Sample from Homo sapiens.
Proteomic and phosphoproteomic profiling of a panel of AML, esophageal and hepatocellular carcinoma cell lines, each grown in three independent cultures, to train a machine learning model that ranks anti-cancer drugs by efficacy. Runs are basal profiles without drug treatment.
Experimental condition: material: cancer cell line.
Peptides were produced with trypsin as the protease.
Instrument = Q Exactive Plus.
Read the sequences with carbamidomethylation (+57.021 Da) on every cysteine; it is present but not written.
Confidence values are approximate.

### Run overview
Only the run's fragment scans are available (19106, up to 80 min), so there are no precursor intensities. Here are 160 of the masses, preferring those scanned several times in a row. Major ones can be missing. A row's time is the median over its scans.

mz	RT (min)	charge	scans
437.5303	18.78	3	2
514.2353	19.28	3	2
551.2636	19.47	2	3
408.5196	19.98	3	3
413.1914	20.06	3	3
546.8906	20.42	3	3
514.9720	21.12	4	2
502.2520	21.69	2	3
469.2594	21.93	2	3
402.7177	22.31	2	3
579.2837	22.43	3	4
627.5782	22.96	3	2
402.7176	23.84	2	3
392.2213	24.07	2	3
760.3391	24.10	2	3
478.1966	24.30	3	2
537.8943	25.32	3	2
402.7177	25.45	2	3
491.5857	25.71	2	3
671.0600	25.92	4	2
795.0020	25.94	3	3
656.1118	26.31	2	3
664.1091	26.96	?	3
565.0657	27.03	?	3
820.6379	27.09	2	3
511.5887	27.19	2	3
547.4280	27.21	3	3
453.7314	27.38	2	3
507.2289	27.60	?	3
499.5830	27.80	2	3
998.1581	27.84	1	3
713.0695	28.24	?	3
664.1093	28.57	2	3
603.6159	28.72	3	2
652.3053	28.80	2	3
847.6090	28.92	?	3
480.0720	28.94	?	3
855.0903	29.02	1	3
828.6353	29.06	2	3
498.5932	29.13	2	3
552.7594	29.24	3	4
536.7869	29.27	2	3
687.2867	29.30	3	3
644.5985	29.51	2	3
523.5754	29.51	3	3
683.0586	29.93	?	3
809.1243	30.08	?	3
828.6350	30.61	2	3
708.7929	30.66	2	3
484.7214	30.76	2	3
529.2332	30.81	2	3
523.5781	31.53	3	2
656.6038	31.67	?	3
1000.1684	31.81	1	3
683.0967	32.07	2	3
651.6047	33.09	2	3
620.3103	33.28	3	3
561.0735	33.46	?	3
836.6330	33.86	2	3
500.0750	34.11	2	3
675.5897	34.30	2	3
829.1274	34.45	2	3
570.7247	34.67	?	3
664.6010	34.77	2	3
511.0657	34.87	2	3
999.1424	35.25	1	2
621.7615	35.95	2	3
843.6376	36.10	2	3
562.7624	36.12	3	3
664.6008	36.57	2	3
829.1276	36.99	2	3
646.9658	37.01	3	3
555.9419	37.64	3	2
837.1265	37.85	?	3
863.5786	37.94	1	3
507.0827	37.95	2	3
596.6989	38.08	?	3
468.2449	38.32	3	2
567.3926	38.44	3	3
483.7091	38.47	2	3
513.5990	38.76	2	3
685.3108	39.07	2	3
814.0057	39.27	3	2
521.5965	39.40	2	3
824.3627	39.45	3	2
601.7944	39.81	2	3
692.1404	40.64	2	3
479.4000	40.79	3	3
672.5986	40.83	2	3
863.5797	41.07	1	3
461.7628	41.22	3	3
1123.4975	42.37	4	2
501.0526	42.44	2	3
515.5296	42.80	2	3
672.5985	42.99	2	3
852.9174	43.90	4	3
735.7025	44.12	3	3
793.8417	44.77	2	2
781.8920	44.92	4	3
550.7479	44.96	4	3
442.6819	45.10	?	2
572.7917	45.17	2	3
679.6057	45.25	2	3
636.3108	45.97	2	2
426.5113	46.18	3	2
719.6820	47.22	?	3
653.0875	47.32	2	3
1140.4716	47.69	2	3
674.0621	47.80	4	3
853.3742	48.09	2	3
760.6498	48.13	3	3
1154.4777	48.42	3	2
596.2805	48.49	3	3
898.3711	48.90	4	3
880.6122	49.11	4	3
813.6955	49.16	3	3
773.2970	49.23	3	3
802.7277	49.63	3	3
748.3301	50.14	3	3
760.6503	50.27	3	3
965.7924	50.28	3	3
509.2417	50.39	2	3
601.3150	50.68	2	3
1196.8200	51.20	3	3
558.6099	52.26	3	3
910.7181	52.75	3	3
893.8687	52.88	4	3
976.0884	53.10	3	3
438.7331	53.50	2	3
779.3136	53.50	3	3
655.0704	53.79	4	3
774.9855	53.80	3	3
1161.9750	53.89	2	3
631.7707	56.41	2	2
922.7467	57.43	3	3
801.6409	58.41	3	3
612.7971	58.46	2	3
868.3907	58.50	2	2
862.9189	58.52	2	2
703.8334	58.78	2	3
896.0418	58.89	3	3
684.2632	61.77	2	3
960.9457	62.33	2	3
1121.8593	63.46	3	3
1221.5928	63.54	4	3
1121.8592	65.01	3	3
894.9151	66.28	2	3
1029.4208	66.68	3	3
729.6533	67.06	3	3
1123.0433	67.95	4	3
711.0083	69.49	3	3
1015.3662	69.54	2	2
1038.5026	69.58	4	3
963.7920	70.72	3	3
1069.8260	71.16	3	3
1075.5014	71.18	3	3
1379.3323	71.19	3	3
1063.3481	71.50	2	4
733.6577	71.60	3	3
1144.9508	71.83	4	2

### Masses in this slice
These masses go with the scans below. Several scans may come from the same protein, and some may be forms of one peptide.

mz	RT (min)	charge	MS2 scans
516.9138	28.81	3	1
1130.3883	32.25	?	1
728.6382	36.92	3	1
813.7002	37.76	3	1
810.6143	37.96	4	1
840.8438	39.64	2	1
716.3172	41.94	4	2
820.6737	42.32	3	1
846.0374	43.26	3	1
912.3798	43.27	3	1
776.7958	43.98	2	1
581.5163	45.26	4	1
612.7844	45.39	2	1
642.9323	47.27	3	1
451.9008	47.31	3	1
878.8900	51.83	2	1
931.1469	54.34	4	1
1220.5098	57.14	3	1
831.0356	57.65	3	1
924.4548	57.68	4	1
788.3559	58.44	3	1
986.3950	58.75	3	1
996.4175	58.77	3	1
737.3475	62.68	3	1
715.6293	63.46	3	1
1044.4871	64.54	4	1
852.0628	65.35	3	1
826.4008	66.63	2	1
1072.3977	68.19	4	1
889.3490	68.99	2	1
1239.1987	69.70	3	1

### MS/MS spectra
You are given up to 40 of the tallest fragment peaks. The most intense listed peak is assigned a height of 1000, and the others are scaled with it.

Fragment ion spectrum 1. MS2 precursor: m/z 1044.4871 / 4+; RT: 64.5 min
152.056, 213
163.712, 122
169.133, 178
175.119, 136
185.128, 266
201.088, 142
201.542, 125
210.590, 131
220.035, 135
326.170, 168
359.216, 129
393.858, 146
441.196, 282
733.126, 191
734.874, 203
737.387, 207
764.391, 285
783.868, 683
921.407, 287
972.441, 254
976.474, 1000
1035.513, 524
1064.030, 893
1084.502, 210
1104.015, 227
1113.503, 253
Interpretation: LAEAPSPAPTPS[Phospho]PTPVEDLGPQTSTSPGRLS[Phospho]PDFAEELR, very weak, 25%; or LAEAPSPAPTPSPT[Phospho]PVEDLGPQTSTSPGRLS[Phospho]PDFAEELR, very weak, 15%; or LAEAPSPAPT[Phospho]PSPTPVEDLGPQTSTSPGRLS[Phospho]PDFAEELR, very weak, 10%; or LAEAPS[Phospho]PAPTPSPTPVEDLGPQTSTSPGRLS[Phospho]PDFAEELR, very weak, 10%
The doubt is over which residue is modified.
Protein: a variant or close relative of Protein scribble homolog (SCRIB, Q14160), if the peptide is right
Annotated peaks (top candidate):
- y1+, 175.119
- y6+, 764.391
- y8+, 976.474
- y13++, 783.868
- y19++, 1084.502
- b2+, 185.128
- b8+, 737.387
- y13-H3PO4++, 734.874
- y19-H3PO4++, 1035.513
- y20-H3PO4++, 1064.030
- y20-H2O++, 1104.015
- AE internal, 201.088
- PVE internal, 326.170
- PVED internal, 441.196

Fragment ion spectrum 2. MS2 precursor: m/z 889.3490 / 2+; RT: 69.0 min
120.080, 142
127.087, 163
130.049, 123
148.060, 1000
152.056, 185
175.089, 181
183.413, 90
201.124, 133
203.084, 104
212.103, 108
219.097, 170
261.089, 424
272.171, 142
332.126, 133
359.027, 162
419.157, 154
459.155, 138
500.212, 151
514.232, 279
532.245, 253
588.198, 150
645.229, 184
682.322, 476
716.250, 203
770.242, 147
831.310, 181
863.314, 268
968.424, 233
Interpretation: AMESLVSVMT[Phospho]DEEGAE, weak, 50%; or AMESLVS[Phospho]VMTDEEGAE, weak, 40%
The doubt is over which residue is modified.
Protein: Isoform 9 of Dystrophin (DMD, P11532-15) (or a close relative)
Annotated peaks (top candidate):
- y1+, 148.060
- y2+, 219.097
- b2+, 203.084
- b3+, 332.126
- b4+, 419.157
- b5+, 532.245
- y1-H2O+, 130.049
- y8-H3PO4+, 863.314
- b5-H2O+, 514.232
- a2+, 175.089
- SL internal, 201.124
- ME internal, 261.089

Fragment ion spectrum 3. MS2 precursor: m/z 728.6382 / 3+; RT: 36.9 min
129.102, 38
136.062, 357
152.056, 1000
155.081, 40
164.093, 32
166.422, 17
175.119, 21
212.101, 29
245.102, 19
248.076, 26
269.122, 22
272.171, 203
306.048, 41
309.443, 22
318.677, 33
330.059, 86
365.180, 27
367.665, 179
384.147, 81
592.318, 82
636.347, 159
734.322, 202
Interpretation: KS[Phospho]SEGGVGVGPGGGDEPPTS[Phospho]PR, very weak, 30%; or KSS[Phospho]EGGVGVGPGGGDEPPTS[Phospho]PR, very weak, 25%
The doubt is over which residue is modified.
Protein: Insulin receptor substrate 2 (IRS2, Q9Y4H2), if the peptide is right
Annotated peaks (top candidate):
- y1+, 175.119
- y2+, 272.171
- y6+, 734.322
- y6++, 367.665
- y6-H3PO4+, 636.347
- y6-H3PO4++, 318.677
- b4-NH3++, 248.076
- GPG internal, 212.101
- GPGG internal, 269.122

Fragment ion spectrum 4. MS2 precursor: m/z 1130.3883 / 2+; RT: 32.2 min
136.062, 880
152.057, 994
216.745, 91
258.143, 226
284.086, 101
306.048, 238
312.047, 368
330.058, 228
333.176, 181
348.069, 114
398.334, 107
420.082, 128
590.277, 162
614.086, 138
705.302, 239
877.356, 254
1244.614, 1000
Interpretation: TGVTSTS[Phospho]DS[Phospho]EEEGDDQEGEK, very weak, 15%; or TGVTS[Phospho]TSDS[Phospho]EEEGDDQEGEK, very weak, 15%; or TGVTS[Phospho]TS[Phospho]DSEEEGDDQEGEK, very weak, 15%; or TGVTST[Phospho]SDS[Phospho]EEEGDDQEGEK, very weak, 10%
The doubt is over which residue is modified.
Protein: PC4 and SFRS1-interacting protein (PSIP1, O75475), if the peptide is right
Annotated peaks (top candidate):
- y3+, 333.176
- y5+, 590.277
- y6+, 705.302
- y8+, 877.356
- b3+, 258.143

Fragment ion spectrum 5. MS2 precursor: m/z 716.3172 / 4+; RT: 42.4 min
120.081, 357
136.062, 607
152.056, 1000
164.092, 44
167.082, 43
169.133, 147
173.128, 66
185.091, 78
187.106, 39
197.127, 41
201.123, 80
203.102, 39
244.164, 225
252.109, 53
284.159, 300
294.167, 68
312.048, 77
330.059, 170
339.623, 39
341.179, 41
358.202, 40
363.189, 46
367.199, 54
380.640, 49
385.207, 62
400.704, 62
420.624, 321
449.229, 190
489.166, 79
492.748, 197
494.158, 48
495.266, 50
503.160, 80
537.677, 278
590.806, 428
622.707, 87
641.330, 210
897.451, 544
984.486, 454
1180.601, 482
Interpretation: RHS[Phospho]S[Phospho]ETFSSTTTVTPVSPSFAHNPK, very weak, 35%; or RHS[Phospho]SET[Phospho]FSSTTTVTPVSPSFAHNPK, very weak, 20%; or RHSS[Phospho]ET[Phospho]FSSTTTVTPVSPSFAHNPK, very weak, 10%
The doubt is over which residue is modified.
Protein: Insulin receptor substrate 2 (IRS2, Q9Y4H2), if the peptide is right
Annotated peaks (top candidate):
- y2+, 244.164
- y3+, 358.202
- y4+, 495.266
- y7++, 400.704
- y8+, 897.451
- y8++, 449.229
- y9+, 984.486
- y9++, 492.748
- y11+, 1180.601
- y11++, 590.806
- y12++, 641.330
- b2+, 294.167
- b7++, 503.160
- y3-NH3+, 341.179
- b3-H3PO4+, 363.189
- b6-H3PO4++, 380.640
- b6-H2O++, 420.624
- b7-H2O++, 494.158
- b8-H2O++, 537.677
- SP-H2O internal, 167.082
- PV-CO internal, 169.133
- TV-CO internal, 173.128
- SP internal, 185.091
- VS internal, 187.106
- PV internal, 197.127
- TV internal, 201.123
- TT internal, 203.102
- HN internal, 252.109
- PVS internal, 284.159
- TPVS internal, 385.207
- Imm-F, 120.081

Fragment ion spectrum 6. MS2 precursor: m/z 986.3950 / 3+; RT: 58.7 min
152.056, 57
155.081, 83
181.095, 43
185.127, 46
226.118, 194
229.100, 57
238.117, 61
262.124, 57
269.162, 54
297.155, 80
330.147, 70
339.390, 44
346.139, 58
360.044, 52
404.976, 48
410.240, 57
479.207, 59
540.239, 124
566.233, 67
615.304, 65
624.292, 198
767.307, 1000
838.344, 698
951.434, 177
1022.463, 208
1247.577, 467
Interpretation: S[Phospho]SSSNLGADDGYM[Oxidation]PMTPGAALAGSGSGSCR, very weak, 10%; or SSSS[Phospho]NLGADDGYM[Oxidation]PMTPGAALAGSGSGSCR, very weak, 10%; or SS[Phospho]SSNLGADDGYM[Oxidation]PMTPGAALAGSGSGSCR, very weak, 10%; or SSS[Phospho]SNLGADDGYM[Oxidation]PMTPGAALAGSGSGSCR, very weak, 10%
The doubt is over which residue is modified.
Protein: Insulin receptor substrate 2 (IRS2, Q9Y4H2), if the peptide is right
Annotated peaks (top candidate):
- y4+, 479.207
- y5+, 566.233
- y8+, 767.307
- y9+, 838.344
- y10+, 951.434
- y11+, 1022.463
- y14+, 1247.577
- y14++, 624.292
- PG internal, 155.081
- AL internal, 185.127
- PGA internal, 226.118
- PM internal, 229.100
- PGAA internal, 297.155
- PMT internal, 330.147
- PGAAL internal, 410.240

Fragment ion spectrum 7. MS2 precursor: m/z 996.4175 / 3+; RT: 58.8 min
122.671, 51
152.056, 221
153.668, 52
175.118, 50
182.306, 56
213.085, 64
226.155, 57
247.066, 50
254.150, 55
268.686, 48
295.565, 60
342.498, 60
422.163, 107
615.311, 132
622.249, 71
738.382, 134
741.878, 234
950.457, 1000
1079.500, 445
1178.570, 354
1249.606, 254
Interpretation: EHNSM[Oxidation]WASLSS[Phospho]PDAEAVEPDFSSIER, very weak, 35%; or EHNS[Phospho]M[Oxidation]WASLSSPDAEAVEPDFSSIER, very weak, 10%; or EHNSM[Oxidation]WAS[Phospho]LSSPDAEAVEPDFSSIER, very weak, 10%; or EHNSM[Oxidation]WASLS[Phospho]SPDAEAVEPDFSSIER, very weak, 10%
The doubt is over which residue is modified.
Protein: Inverted formin-2 (INF2, Q27J81), if the peptide is right
Annotated peaks (top candidate):
- y1+, 175.118
- y6+, 738.382
- y8+, 950.457
- y9+, 1079.500
- y10+, 1178.570
- y11+, 1249.606
- PD internal, 213.085

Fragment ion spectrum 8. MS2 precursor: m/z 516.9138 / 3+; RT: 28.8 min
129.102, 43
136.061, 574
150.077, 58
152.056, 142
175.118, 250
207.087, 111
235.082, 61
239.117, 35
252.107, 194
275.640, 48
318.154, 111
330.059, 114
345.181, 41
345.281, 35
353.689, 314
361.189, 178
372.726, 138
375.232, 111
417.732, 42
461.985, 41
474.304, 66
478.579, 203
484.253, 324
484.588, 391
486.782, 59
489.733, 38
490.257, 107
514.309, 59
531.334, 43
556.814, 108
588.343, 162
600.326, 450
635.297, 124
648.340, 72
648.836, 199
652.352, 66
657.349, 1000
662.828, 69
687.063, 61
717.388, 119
Interpretation: RHNSAS[Phospho]VENVSLR, weak, 60%; or RHNS[Phospho]ASVENVSLR, weak, 40%
The doubt is over which residue is modified.
Protein: Insulin receptor substrate 2 (IRS2, Q9Y4H2)
Annotated peaks (top candidate):
- y1+, 175.118
- y3+, 375.232
- y4+, 474.304
- y5+, 588.343
- y6+, 717.388
- b4-H2O++, 239.117
- b6-H3PO4+, 635.297
- b6-H3PO4++, 318.154
- p-H3PO4+++, 484.253
- p-H3PO4+++ isotope, 484.588

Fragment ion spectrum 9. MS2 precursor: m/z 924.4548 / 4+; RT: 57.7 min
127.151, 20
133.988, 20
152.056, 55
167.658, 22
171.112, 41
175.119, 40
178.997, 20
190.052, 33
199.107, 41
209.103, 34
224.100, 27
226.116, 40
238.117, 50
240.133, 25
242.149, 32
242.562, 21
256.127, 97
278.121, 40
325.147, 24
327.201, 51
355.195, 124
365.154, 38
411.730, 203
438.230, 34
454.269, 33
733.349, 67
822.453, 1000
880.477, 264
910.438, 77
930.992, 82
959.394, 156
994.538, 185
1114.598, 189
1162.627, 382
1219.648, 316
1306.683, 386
Interpretation: AHSS[Phospho]PASLQLGAVS[Phospho]PGTLTPTGVVSGPAATPTAQHLR, weak, 40%; or AHS[Phospho]SPASLQLGAVS[Phospho]PGTLTPTGVVSGPAATPTAQHLR, very weak, 25%; or AHSSPAS[Phospho]LQLGAVS[Phospho]PGTLTPTGVVSGPAATPTAQHLR, very weak, 10%
The doubt is over which residue is modified.
Protein: Transcriptional coactivator YAP1 (YAP1, P46937), if the peptide is right
Annotated peaks (top candidate):
- y1+, 175.119
- y7+, 822.453
- y7++, 411.730
- y9+, 994.538
- y11+, 1162.627
- y12+, 1219.648
- y13+, 1306.683
- y18++, 880.477
- y19++, 930.992
- b2+, 209.103
- b9+, 959.394
- b3-H2O+, 278.121
- b4-H3PO4+, 365.154
- LG internal, 171.112
- TP internal, 199.107
- GPA internal, 226.116
- PAS-H2O internal, 238.117
- PAA internal, 240.133
- LQ internal, 242.149
- PAS internal, 256.127
- PTGV internal, 355.195
- PAATP internal, 438.230

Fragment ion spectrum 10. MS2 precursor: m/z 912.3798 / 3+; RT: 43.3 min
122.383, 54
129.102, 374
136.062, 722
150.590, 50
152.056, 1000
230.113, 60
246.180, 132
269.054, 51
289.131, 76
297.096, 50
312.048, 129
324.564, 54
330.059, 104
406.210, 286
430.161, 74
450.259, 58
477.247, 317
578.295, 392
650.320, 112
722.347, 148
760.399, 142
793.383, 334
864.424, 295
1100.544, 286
Interpretation: KGGSYTQAASSDSAQGS[Phospho]DVS[Phospho]LTACKV, very weak, 30%; or KGGSYTQAASSDS[Phospho]AQGSDVS[Phospho]LTACKV, very weak, 15%; or KGGSYTQAAS[Phospho]SDSAQGSDVS[Phospho]LTACKV, very weak, 15%; or KGGSYTQAASS[Phospho]DSAQGSDVS[Phospho]LTACKV, very weak, 15%
The doubt is over which residue is modified.
Protein: HLA class I histocompatibility antigen, A alpha chain (HLA-A, P04439), if the peptide is right
Annotated peaks (top candidate):
- y2+, 246.180
- y3+, 406.210
- y4+, 477.247
- y5+, 578.295
- b7+, 722.347
- b8+, 793.383
- b9+, 864.424
- y7-H3PO4+, 760.399
- b6-NH3++, 289.131
- TQ internal, 230.113

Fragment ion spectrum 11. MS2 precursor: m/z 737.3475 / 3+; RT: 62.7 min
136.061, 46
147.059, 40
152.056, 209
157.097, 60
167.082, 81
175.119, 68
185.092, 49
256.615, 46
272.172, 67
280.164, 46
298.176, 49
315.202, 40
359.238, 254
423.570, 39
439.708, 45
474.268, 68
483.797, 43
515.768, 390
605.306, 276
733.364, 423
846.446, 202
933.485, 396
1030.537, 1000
Interpretation: SNS[Phospho]PTHYSLLPSLQMDALR, weak, 50%; or S[Phospho]NSPTHYSLLPSLQMDALR, very weak, 15%; or SNSPTHYS[Phospho]LLPSLQMDALR, very weak, 15%; or SNSPT[Phospho]HYSLLPSLQMDALR, very weak, 5%
The doubt is over which residue is modified.
Protein: Connector enhancer of kinase suppressor of ras 2 (CNKSR2, Q8WXI2)
Annotated peaks (top candidate):
- y1+, 175.119
- y3+, 359.238
- y4+, 474.268
- y5+, 605.306
- y6+, 733.364
- y7+, 846.446
- y8+, 933.485
- y9+, 1030.537
- y9++, 515.768
- PS-CO internal, 157.097
- PS-H2O internal, 167.082
- PS internal, 185.092
- LPS-H2O internal, 280.164
- LPS internal, 298.176

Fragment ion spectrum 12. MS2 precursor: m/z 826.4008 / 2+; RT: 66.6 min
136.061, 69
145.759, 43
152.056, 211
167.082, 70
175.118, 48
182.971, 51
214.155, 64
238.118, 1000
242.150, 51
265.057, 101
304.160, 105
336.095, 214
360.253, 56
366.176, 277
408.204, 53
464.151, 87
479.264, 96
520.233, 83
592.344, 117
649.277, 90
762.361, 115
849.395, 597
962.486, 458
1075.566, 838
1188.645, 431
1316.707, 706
Interpretation: S[Phospho]PAQILISLESEER, very strong, 99%
Protein: Isoform 9 of Dystrophin (DMD, P11532-15) (or a close relative)
Annotated peaks:
- y1+, 175.118
- y2+, 304.160
- y4+, 520.233
- y5+, 649.277
- y6+, 762.361
- y7+, 849.395
- y8+, 962.486
- y9+, 1075.566
- y10+, 1188.645
- y11+, 1316.707
- b2+, 265.057
- b3+, 336.095
- b4+, 464.151
- b2-H3PO4+, 167.082
- b3-H3PO4+, 238.118
- b4-H3PO4+, 366.176
- b5-H3PO4+, 479.264
- b6-H3PO4+, 592.344
- QI-CO internal, 214.155
- QI internal, 242.150

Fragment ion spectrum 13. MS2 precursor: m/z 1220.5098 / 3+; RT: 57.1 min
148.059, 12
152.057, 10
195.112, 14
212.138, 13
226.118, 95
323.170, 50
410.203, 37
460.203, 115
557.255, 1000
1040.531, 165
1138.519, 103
Interpretation: unidentified

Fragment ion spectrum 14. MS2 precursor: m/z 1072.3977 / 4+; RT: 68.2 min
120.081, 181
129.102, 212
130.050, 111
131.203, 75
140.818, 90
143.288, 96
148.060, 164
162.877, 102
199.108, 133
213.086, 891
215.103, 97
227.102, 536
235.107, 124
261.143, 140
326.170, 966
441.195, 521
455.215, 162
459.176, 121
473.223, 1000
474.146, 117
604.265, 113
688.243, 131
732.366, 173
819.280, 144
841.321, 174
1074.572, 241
Interpretation: FSEMMNNMGGDEDVDLPEVDGADDDSQDS[Phospho]DDEKMPDLE, very weak, 35%; or FSEMMNNMGGDEDVDLPEVDGADDDS[Phospho]QDSDDEKMPDLE, very weak, 25%
The doubt is over which residue is modified.
Protein: Prostaglandin E synthase 3 (PTGES3, Q15185), if the peptide is right
Annotated peaks (top candidate):
- y1+, 148.060
- y2+, 261.143
- y4+, 473.223
- y5+, 604.265
- y6+, 732.366
- b2+, 235.107
- y1-H2O+, 130.050
- y4-H2O+, 455.215
- DLP internal, 326.170
- PEVD internal, 441.195
- Imm-F, 120.081

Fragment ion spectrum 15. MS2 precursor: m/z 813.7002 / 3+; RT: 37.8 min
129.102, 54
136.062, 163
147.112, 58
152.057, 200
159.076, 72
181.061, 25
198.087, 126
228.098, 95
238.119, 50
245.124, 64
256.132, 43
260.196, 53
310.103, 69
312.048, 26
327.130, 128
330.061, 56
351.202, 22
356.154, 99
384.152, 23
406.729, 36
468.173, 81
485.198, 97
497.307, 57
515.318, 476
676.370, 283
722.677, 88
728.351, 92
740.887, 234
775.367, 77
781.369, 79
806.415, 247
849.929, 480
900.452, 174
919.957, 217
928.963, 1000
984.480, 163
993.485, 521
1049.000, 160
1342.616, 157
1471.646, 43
Interpretation: TGS[Phospho]QEGTSMEGSRPAAPAEPGTLK, strong, 90%; or T[Phospho]GSQEGTSMEGSRPAAPAEPGTLK, very weak, 10%
The doubt is over which residue is modified.
Protein: Protein HID1 (HID1, Q8IV36)
Annotated peaks (top candidate):
- y1+, 147.112
- y2+, 260.196
- y5+, 515.318
- y8++, 406.729
- y14++, 676.370
- y15++, 740.887
- y16++, 806.415
- y17++, 849.929
- y18++, 900.452
- y19++, 928.963
- y20++, 993.485
- b2+, 159.076
- y1-H2O+, 129.102
- y5-H2O+, 497.307
- y19-H2O++, 919.957
- y20-H2O++, 984.480
- y21-NH3++, 1049.000
- b3-H3PO4+, 228.098
- b4-H3PO4+, 356.154
- b5-H3PO4+, 485.198

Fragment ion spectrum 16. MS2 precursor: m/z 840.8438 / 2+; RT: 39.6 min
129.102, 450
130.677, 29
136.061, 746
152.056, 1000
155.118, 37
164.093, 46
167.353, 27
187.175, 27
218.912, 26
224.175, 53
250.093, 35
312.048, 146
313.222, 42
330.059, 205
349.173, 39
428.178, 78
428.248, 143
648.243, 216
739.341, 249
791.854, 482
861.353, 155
Interpretation: KLADMYGGVDS[Phospho]DKDS, strong, 85%
Protein: Cadherin-6 (CDH6, P55285)
Annotated peaks:
- y3+, 349.173
- b3+, 313.222
- b4+, 428.248
- y6-H3PO4+, 648.243
- y9-H3PO4+, 861.353
- b2-H2O+, 224.175
- b14-H3PO4++, 739.341
- p-H3PO4++, 791.854

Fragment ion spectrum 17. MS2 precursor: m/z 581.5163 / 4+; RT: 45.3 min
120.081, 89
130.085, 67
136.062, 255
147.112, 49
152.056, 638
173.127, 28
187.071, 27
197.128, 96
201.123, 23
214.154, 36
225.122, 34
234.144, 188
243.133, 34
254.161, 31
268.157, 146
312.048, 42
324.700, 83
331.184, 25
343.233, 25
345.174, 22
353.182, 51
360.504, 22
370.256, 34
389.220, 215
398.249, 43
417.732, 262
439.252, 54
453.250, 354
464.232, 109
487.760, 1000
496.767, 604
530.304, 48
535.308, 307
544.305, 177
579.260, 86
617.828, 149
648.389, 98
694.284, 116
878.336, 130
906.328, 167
Interpretation: RQLHLEGASLELS[Phospho]DDDTESK, very strong, 98%
Protein: Myosin-10 (MYH10, P35580)
Annotated peaks:
- y1+, 147.112
- y2+, 234.144
- y4+, 464.232
- y5+, 579.260
- y6+, 694.284
- b3+, 398.249
- b4+, 535.308
- b4++, 268.157
- b5+, 648.389
- b5++, 324.700
- b6++, 389.220
- b7++, 417.732
- b8++, 453.250
- b9++, 496.767
- b11++, 617.828
- y1-NH3+, 130.085
- y3-H2O+, 345.174
- y8-H3PO4+, 878.336
- b9-H2O++, 487.760
- b10-H2O++, 544.305
- a3+, 370.256
- SL-CO internal, 173.127
- EG internal, 187.071
- SL internal, 201.123
- LE-H2O internal, 225.122
- LE internal, 243.133

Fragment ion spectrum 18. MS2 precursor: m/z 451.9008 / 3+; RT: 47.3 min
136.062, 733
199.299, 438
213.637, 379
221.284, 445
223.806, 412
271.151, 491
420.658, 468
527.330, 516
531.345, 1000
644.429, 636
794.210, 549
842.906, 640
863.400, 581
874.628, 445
Interpretation: RNSGS[Phospho]QLASLLK, weak, 60%; or RNS[Phospho]GSQLASLLK, very weak, 30%
The doubt is over which residue is modified.
Protein: NAD(+) hydrolase SARM1 (SARM1, Q6SZW1)
Annotated peaks (top candidate):
- y5+, 531.345
- y6+, 644.429
- b2+, 271.151

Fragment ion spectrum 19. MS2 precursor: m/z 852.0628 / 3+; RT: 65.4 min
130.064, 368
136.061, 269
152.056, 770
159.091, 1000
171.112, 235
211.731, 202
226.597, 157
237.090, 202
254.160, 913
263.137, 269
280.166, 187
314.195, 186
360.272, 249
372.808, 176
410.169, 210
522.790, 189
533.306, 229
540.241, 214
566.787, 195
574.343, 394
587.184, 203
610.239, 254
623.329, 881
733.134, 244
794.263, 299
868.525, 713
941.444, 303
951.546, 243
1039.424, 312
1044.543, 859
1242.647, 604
Interpretation: RPSTSSAS[Phospho]GQWSPTPEWVLSWK, very weak, 15%; or RPSTSS[Phospho]ASGQWSPTPEWVLSWK, very weak, 15%; or RPS[Phospho]TSSASGQWSPTPEWVLSWK, very weak, 15%; or RPSTS[Phospho]SASGQWSPTPEWVLSWK, very weak, 10%
The doubt is over which residue is modified.
Protein: Protein HID1 (HID1, Q8IV36), if the peptide is right
Annotated peaks (top candidate):
- y4+, 533.306
- y8+, 1044.543
- y10+, 1242.647
- b2+, 254.160
- b10+, 1039.424
- b10-H3PO4+, 941.444
- Imm-W, 159.091

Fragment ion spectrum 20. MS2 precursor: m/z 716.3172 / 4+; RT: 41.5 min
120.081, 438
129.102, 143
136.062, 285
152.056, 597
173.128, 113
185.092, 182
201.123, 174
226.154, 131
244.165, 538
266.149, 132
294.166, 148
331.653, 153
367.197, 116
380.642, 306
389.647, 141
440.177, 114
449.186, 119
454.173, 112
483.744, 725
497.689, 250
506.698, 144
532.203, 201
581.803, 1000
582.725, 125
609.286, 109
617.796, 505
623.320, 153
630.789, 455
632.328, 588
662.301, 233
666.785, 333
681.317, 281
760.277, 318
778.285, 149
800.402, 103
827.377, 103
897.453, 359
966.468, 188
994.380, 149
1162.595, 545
Interpretation: RHS[Phospho]SETFSSTTTVTPVS[Phospho]PSFAHNPK, weak, 50%; or RHSS[Phospho]ETFSSTTTVTPVS[Phospho]PSFAHNPK, very weak, 35%
The doubt is over which residue is modified.
Protein: Insulin receptor substrate 2 (IRS2, Q9Y4H2)
Annotated peaks (top candidate):
- y2+, 244.165
- y7+, 800.402
- y8+, 897.453
- y11++, 630.789
- y12++, 681.317
- b2+, 294.166
- b6+, 778.285
- b6++, 389.647
- b8++, 506.698
- y1-H2O+, 129.102
- y2-H2O+, 226.154
- y9-H3PO4+, 966.468
- y9-H3PO4++, 483.744
- y11-H3PO4+, 1162.595
- y11-H3PO4++, 581.803
- y12-H3PO4++, 632.328
- b6-H2O+, 760.277
- b6-H2O++, 380.642
- b7-H3PO4+, 827.377
- b7-H2O++, 454.173
- b8-H2O+, 994.380
- b8-H2O++, 497.689
- TV-CO internal, 173.128
- PS internal, 185.092
- TV internal, 201.123
- Imm-F, 120.081

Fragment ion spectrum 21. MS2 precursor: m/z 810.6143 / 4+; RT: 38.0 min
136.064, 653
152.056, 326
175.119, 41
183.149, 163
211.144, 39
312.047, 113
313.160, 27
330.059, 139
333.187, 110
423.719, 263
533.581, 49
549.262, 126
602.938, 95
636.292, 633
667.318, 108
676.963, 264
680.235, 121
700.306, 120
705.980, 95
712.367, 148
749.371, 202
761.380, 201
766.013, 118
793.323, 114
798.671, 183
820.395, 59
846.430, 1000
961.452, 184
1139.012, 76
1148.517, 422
Interpretation: RSS[Phospho]EASPLGAGRPHNASSADSYDPISTDASR, very weak, 30%; or RS[Phospho]SEASPLGAGRPHNASSADSYDPISTDASR, very weak, 30%; or RSSEAS[Phospho]PLGAGRPHNASSADSYDPISTDASR, very weak, 25%
The doubt is over which residue is modified.
Protein: Zinc finger protein GLI2 (GLI2, P10070)
Annotated peaks (top candidate):
- y1+, 175.119
- y3+, 333.187
- y5+, 549.262
- y6+, 636.292
- y7+, 749.371
- y8+, 846.430
- y8++, 423.719
- y9+, 961.452
- b20+++, 676.963
- b21+++, 705.980
- b23+++, 798.671
- b3-H3PO4+, 313.160
- b6-H2O+, 680.235
- b23-H3PO4++, 1148.517
- PL-CO internal, 183.149
- PL internal, 211.144

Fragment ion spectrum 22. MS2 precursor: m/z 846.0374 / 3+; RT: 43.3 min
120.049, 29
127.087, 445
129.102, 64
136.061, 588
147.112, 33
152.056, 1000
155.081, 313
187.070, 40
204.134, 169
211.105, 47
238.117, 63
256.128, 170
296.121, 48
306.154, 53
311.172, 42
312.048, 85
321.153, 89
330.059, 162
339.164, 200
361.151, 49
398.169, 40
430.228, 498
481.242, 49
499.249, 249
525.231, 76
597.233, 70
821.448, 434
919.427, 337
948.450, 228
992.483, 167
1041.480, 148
Interpretation: GPTTGEGALDLSDVHS[Phospho]PPKS[Phospho]PEGK, moderate, 70%; or GPTTGEGALDLS[Phospho]DVHSPPKS[Phospho]PEGK, very weak, 15%
The doubt is over which residue is modified.
Protein: Centrosomal protein 43 (CEP43, O95684)
Annotated peaks (top candidate):
- y1+, 147.112
- y2+, 204.134
- y4+, 430.228
- y8+, 919.427
- b2+, 155.081
- b3+, 256.128
- y1-H2O+, 129.102
- y5-H3PO4+, 499.249
- y8-H3PO4+, 821.448
- y18-H3PO4++, 948.450
- y20-H3PO4++, 1041.480
- b3-H2O+, 238.117
- b4-H2O+, 339.164
- b6-H2O+, 525.231
- a2+, 127.087
- GE internal, 187.070

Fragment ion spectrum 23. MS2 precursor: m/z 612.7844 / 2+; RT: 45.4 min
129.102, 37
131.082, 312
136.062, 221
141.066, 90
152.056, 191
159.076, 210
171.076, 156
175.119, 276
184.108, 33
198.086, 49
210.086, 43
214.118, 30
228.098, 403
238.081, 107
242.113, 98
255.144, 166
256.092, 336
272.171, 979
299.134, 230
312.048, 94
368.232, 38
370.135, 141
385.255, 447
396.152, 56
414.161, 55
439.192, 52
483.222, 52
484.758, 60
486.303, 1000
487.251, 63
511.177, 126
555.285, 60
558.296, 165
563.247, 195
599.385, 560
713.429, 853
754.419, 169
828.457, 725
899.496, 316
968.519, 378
Interpretation: SAS[Phospho]ADNLTLPR, very strong, 99%
Protein: Cyclin-Y (CCNY, Q8ND76)
Annotated peaks:
- y1+, 175.119
- y2+, 272.171
- y3+, 385.255
- y4+, 486.303
- y5+, 599.385
- y6+, 713.429
- y7+, 828.457
- y8+, 899.496
- b2+, 159.076
- y2-NH3+, 255.144
- y3-NH3+, 368.232
- y9-H3PO4+, 968.519
- y9-H3PO4++, 484.758
- b2-H2O+, 141.066
- b3-H3PO4+, 228.098
- b4-H3PO4+, 299.134
- b5-H3PO4+, 414.161
- a2+, 131.082

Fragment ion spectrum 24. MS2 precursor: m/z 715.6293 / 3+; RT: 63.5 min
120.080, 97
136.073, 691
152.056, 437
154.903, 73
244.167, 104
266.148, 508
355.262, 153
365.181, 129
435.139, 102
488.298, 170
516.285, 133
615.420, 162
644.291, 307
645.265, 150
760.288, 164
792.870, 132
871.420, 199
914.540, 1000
Interpretation: QRS[Phospho]PLSDYMNLDFSS[Phospho]PK, very weak, 35%; or QRS[Phospho]PLSDYMNLDFS[Phospho]SPK, very weak, 10%; or QRSPLS[Phospho]DYMNLDFSS[Phospho]PK, very weak, 5%
The doubt is over which residue is modified.
Protein: Insulin receptor substrate 2 (IRS2, Q9Y4H2), if the peptide is right
Annotated peaks (top candidate):
- y2+, 244.167
- y5+, 645.265
- y6+, 760.288
- b3-NH3+, 435.139
- b5-H2O+, 644.291
- Imm-F, 120.080
- Imm-Y, 136.073

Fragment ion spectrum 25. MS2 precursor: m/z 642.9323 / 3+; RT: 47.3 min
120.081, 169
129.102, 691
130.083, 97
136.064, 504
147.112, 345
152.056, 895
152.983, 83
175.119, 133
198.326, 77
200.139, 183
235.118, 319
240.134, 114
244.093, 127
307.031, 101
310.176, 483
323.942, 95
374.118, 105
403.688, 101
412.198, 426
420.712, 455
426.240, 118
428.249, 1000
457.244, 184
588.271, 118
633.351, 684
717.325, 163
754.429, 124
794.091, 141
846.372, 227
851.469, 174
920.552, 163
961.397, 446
Interpretation: AKDQNES[Phospho]LDEEMFYK, very strong, 99%
Protein: Fermitin family homolog 2 (FERMT2, Q96AC1)
Annotated peaks:
- y1+, 147.112
- y2+, 310.176
- y3+, 457.244
- y5+, 717.325
- y6+, 846.372
- y7+, 961.397
- b2+, 200.139
- y1-H2O+, 129.102
- DEE internal, 374.118
- Imm-F, 120.081

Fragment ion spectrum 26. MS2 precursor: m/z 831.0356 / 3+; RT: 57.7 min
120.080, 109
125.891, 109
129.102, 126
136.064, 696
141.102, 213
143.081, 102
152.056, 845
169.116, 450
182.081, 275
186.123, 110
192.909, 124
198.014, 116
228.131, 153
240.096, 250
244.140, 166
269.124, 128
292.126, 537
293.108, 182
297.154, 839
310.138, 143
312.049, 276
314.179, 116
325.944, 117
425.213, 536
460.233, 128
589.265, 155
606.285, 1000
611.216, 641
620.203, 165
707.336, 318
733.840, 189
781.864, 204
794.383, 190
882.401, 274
Interpretation: RSS[Phospho]EASQCSGGSGLLNLTPAQQY, very weak, 35%; or RS[Phospho]SEASQCSGGSGLLNLTPAQQY, very weak, 20%; or RSSEASQCSGGS[Phospho]GLLNLTPAQQY, very weak, 15%; or RSSEASQCS[Phospho]GGSGLLNLTPAQQY, very weak, 10%
The doubt is over which residue is modified.
Protein: Zinc finger protein GLI2 (GLI2, P10070), if the peptide is right
Annotated peaks (top candidate):
- y1+, 182.081
- y2+, 310.138
- y5+, 606.285
- y6+, 707.336
- b2+, 244.140
- b5+, 611.216
- y2-H2O+, 292.126
- y2-NH3+, 293.108
- y5-NH3+, 589.265
- PAQ internal, 297.154
- PAQQ internal, 425.213

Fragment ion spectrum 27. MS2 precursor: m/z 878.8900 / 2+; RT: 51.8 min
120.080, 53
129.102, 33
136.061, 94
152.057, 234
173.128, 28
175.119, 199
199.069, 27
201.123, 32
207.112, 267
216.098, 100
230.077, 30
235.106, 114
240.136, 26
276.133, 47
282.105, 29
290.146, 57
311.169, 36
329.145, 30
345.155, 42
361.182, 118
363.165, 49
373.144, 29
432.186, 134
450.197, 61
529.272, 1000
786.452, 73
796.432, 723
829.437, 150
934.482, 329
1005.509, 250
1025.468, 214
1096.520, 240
Interpretation: SFQSLACS[Phospho]PGLPAADR, very strong, 99%
Protein: PDZ and LIM domain protein 2 (PDLIM2, Q96JY6)
Annotated peaks:
- y1+, 175.119
- y2+, 290.146
- y3+, 361.182
- y5+, 529.272
- y8+, 796.432
- b2+, 235.106
- b3+, 363.165
- b4+, 450.197
- y11-H3PO4+, 1096.520
- b3-H2O+, 345.155
- b4-H2O+, 432.186
- a2+, 207.112
- SL-CO internal, 173.128
- SL internal, 201.123
- QS internal, 216.098
- PAA internal, 240.136
- FQ internal, 276.133
- Imm-F, 120.080

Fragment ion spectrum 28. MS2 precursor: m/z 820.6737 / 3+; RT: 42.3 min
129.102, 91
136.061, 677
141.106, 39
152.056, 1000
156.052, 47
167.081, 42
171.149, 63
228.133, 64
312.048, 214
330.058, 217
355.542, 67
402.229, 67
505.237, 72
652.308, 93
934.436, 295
Interpretation: LNN[Deamidated]GGS[Phospho]DSPCDLKSPNAFSENR, weak, 55%
Protein: Rab11 family-interacting protein 2 (RAB11FIP2, Q7L804), if the peptide is right
Annotated peaks:
- y4+, 505.237
- y5+, 652.308
- y8+, 934.436
- b2+, 228.133

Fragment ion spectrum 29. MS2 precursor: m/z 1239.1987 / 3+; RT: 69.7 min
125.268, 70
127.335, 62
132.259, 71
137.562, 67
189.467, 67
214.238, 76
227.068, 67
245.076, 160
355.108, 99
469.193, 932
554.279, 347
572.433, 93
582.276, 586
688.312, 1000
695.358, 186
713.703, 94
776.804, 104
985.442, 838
Interpretation: [Gln->pyro-Glu]-QLEDILSTYCVDNNQGGPGEDGAQGEPAEPEDAEK, weak, 60%
Protein: Alpha-taxilin (TXLNA, P40222), if the peptide is right
Annotated peaks:
- y6+, 688.312
- y9+, 985.442
- b4+, 469.193
- b5+, 582.276
- b6+, 695.358
- a5+, 554.279
- ED-H2O internal, 227.068
- ED internal, 245.076

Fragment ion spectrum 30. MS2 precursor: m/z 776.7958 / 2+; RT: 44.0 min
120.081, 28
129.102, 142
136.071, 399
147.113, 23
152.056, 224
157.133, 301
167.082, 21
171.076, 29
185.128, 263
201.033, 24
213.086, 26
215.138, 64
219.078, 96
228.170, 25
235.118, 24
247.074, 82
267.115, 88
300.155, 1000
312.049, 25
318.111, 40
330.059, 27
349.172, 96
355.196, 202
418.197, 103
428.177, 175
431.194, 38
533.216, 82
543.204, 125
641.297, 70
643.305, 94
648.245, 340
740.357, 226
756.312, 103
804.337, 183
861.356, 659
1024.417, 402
Relative to scan 16, the neutral mass is about 128.10 Da lighter. Shared peaks include that scan's y3+. Moved by the same mass: that scan's b3+ to 185.128 (b2+ here), b4+ to 300.155 (b3+ here).
Interpretation: LADMYGGVDS[Phospho]DKDS, strong, 90%; or LADMYGGVDSDKDS[Phospho], very weak, 5%
The doubt is over which residue is modified.
Protein: Cadherin-6 (CDH6, P55285)
Annotated peaks (top candidate):
- y3+, 349.172
- b2+, 185.128
- b3+, 300.155
- b4+, 431.194
- y5-H3PO4+, 533.216
- y6-H3PO4+, 648.245
- y8-H3PO4+, 804.337
- y9-H3PO4+, 861.356
- y10-H3PO4+, 1024.417
- a2+, 157.133
- DM-CO internal, 219.078
- DM internal, 247.074
- ADM internal, 318.111

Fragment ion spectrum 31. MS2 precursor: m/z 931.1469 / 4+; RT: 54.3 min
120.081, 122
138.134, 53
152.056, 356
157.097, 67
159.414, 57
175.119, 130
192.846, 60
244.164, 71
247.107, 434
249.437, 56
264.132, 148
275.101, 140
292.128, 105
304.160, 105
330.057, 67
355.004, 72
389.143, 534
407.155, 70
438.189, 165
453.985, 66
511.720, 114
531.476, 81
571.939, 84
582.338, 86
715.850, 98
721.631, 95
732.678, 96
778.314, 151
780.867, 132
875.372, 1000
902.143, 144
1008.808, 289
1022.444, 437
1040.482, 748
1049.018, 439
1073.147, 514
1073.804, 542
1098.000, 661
Interpretation: QYDPPAESQQSES[Phospho]PPRRDS[Phospho]LASLFPSEEEER, very weak, 30%; or QYDPPAESQQSES[Phospho]PPRRDSLAS[Phospho]LFPSEEEER, very weak, 20%; or QYDPPAES[Phospho]QQSESPPRRDS[Phospho]LASLFPSEEEER, very weak, 10%; or QYDPPAESQQS[Phospho]ESPPRRDS[Phospho]LASLFPSEEEER, very weak, 10%
The doubt is over which residue is modified.
Protein: Kinesin light chain 3 (KLC3, Q6P597), if the peptide is right
Annotated peaks (top candidate):
- y1+, 175.119
- y2+, 304.160
- y6+, 778.314
- y7+, 875.372
- y7++, 438.189
- y8+, 1022.444
- y8++, 511.720
- y18++, 1098.000
- b2+, 292.128
- b3+, 407.155
- y17-H2O++, 1040.482
- y18-H3PO4++, 1049.018
- b2-NH3+, 275.101
- b3-H2O+, 389.143
- a2+, 264.132
- Imm-F, 120.081

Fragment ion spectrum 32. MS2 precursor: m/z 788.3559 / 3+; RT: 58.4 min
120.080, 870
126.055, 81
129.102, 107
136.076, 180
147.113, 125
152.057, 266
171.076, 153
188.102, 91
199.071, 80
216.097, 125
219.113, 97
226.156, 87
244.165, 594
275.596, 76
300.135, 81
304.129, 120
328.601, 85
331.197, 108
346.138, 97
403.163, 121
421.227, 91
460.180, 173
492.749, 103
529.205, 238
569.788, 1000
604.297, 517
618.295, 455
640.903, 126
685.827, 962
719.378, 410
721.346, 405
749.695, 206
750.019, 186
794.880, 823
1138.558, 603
Interpretation: QSFGGSLFAYS[Phospho]PGGAHGMLSSPK, very strong, 99%
Protein: AT-rich interactive domain-containing protein 3A (ARID3A, Q99856)
Annotated peaks:
- y1+, 147.113
- y2+, 244.165
- y3+, 331.197
- y7+, 719.378
- y10++, 492.749
- y12+, 1138.558
- y12++, 569.788
- b2+, 216.097
- y1-H2O+, 129.102
- y2-H2O+, 226.156
- y13-H3PO4++, 604.297
- y14-H3PO4++, 685.827
- y15-H3PO4++, 721.346
- y16-H3PO4++, 794.880
- b2-NH3+, 199.071
- b3-NH3+, 346.138
- b4-NH3+, 403.163
- b5-NH3+, 460.180
- a2+, 188.102
- FA internal, 219.113
- Imm-F, 120.080
- Imm-Y, 136.076

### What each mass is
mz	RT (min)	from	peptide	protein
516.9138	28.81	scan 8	RHNSAS[Phospho]VENVSLR (site uncertain)	IRS2
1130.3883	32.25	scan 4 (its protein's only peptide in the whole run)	TGVTSTS[Phospho]DS[Phospho]EEEGDDQEGEK (only a guess)	PSIP1, if the peptide is right (rests on one peptide)
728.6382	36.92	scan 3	KS[Phospho]SEGGVGVGPGGGDEPPTS[Phospho]PR (only a guess)	IRS2, if the peptide is right
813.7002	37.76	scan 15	TGS[Phospho]QEGTSMEGSRPAAPAEPGTLK (site uncertain)	HID1
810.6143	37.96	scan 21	RSS[Phospho]EASPLGAGRPHNASSADSYDPISTDASR (site uncertain)	GLI2
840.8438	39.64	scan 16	KLADMYGGVDS[Phospho]DKDS	CDH6
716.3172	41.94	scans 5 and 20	RHS[Phospho]SETFSSTTTVTPVS[Phospho]PSFAHNPK (site uncertain)	IRS2
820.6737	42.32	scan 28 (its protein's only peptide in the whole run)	LNN[Deamidated]GGS[Phospho]DSPCDLKSPNAFSENR (uncertain)	RAB11FIP2, if the peptide is right (rests on one peptide)
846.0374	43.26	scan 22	GPTTGEGALDLSDVHS[Phospho]PPKS[Phospho]PEGK (site uncertain)	CEP43
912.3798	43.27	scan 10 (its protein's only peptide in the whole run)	KGGSYTQAASSDSAQGS[Phospho]DVS[Phospho]LTACKV (only a guess)	HLA-A, if the peptide is right (rests on one peptide)
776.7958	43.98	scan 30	LADMYGGVDS[Phospho]DKDS (site uncertain)	CDH6
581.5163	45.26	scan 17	RQLHLEGASLELS[Phospho]DDDTESK	MYH10
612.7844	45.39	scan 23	SAS[Phospho]ADNLTLPR	CCNY
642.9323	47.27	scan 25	AKDQNES[Phospho]LDEEMFYK	FERMT2
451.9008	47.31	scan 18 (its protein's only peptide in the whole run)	RNSGS[Phospho]QLASLLK (site uncertain)	SARM1 (rests on one peptide)
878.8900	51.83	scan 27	SFQSLACS[Phospho]PGLPAADR	PDLIM2
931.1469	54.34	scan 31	QYDPPAESQQSES[Phospho]PPRRDS[Phospho]LASLFPSEEEER (only a guess)	KLC3, if the peptide is right
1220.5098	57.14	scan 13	unknown	-
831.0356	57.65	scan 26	RSS[Phospho]EASQCSGGSGLLNLTPAQQY (only a guess)	GLI2, if the peptide is right
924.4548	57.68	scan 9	AHSS[Phospho]PASLQLGAVS[Phospho]PGTLTPTGVVSGPAATPTAQHLR (only a guess)	YAP1, if the peptide is right
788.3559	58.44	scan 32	QSFGGSLFAYS[Phospho]PGGAHGMLSSPK	ARID3A
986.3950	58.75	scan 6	S[Phospho]SSSNLGADDGYM[Oxidation]PMTPGAALAGSGSGSCR (only a guess)	IRS2, if the peptide is right
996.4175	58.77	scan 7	EHNSM[Oxidation]WASLSS[Phospho]PDAEAVEPDFSSIER (only a guess)	INF2, if the peptide is right
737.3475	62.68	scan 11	SNS[Phospho]PTHYSLLPSLQMDALR (site uncertain)	CNKSR2
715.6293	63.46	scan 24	QRS[Phospho]PLSDYMNLDFSS[Phospho]PK (only a guess)	IRS2, if the peptide is right
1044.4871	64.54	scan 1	LAEAPSPAPTPS[Phospho]PTPVEDLGPQTSTSPGRLS[Phospho]PDFAEELR (only a guess)	a variant or close relative of SCRIB, if the peptide is right
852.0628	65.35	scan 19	RPSTSSAS[Phospho]GQWSPTPEWVLSWK (only a guess)	HID1, if the peptide is right
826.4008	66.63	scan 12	S[Phospho]PAQILISLESEER	DMD (or a close relative)
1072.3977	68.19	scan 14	FSEMMNNMGGDEDVDLPEVDGADDDSQDS[Phospho]DDEKMPDLE (only a guess)	PTGES3, if the peptide is right
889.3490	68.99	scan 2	AMESLVSVMT[Phospho]DEEGAE (site uncertain)	DMD (or a close relative)
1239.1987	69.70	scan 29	[Gln->pyro-Glu]-QLEDILSTYCVDNNQGGPGEDGAQGEPAEPEDAEK (uncertain)	TXLNA, if the peptide is right

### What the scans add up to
- Scans 2 and 12: 2 peptides of Isoform 9 of Dystrophin (DMD, P11532-15). These scans cover residues 1017-1030 and 1215-1230 of its 1230 residues. Each could also come from a close relative.
- Scans 8 and 20: 2 peptides of Insulin receptor substrate 2 (IRS2, Q9Y4H2). These scans cover residues 1146-1183 of its 1338 residues. Scans 3, 5, 6 and 24 may belong here too.
- Scans 16 and 30: 2 peptides of Cadherin-6 (CDH6, P55285). These scans cover residues 776-790 of its 790 residues.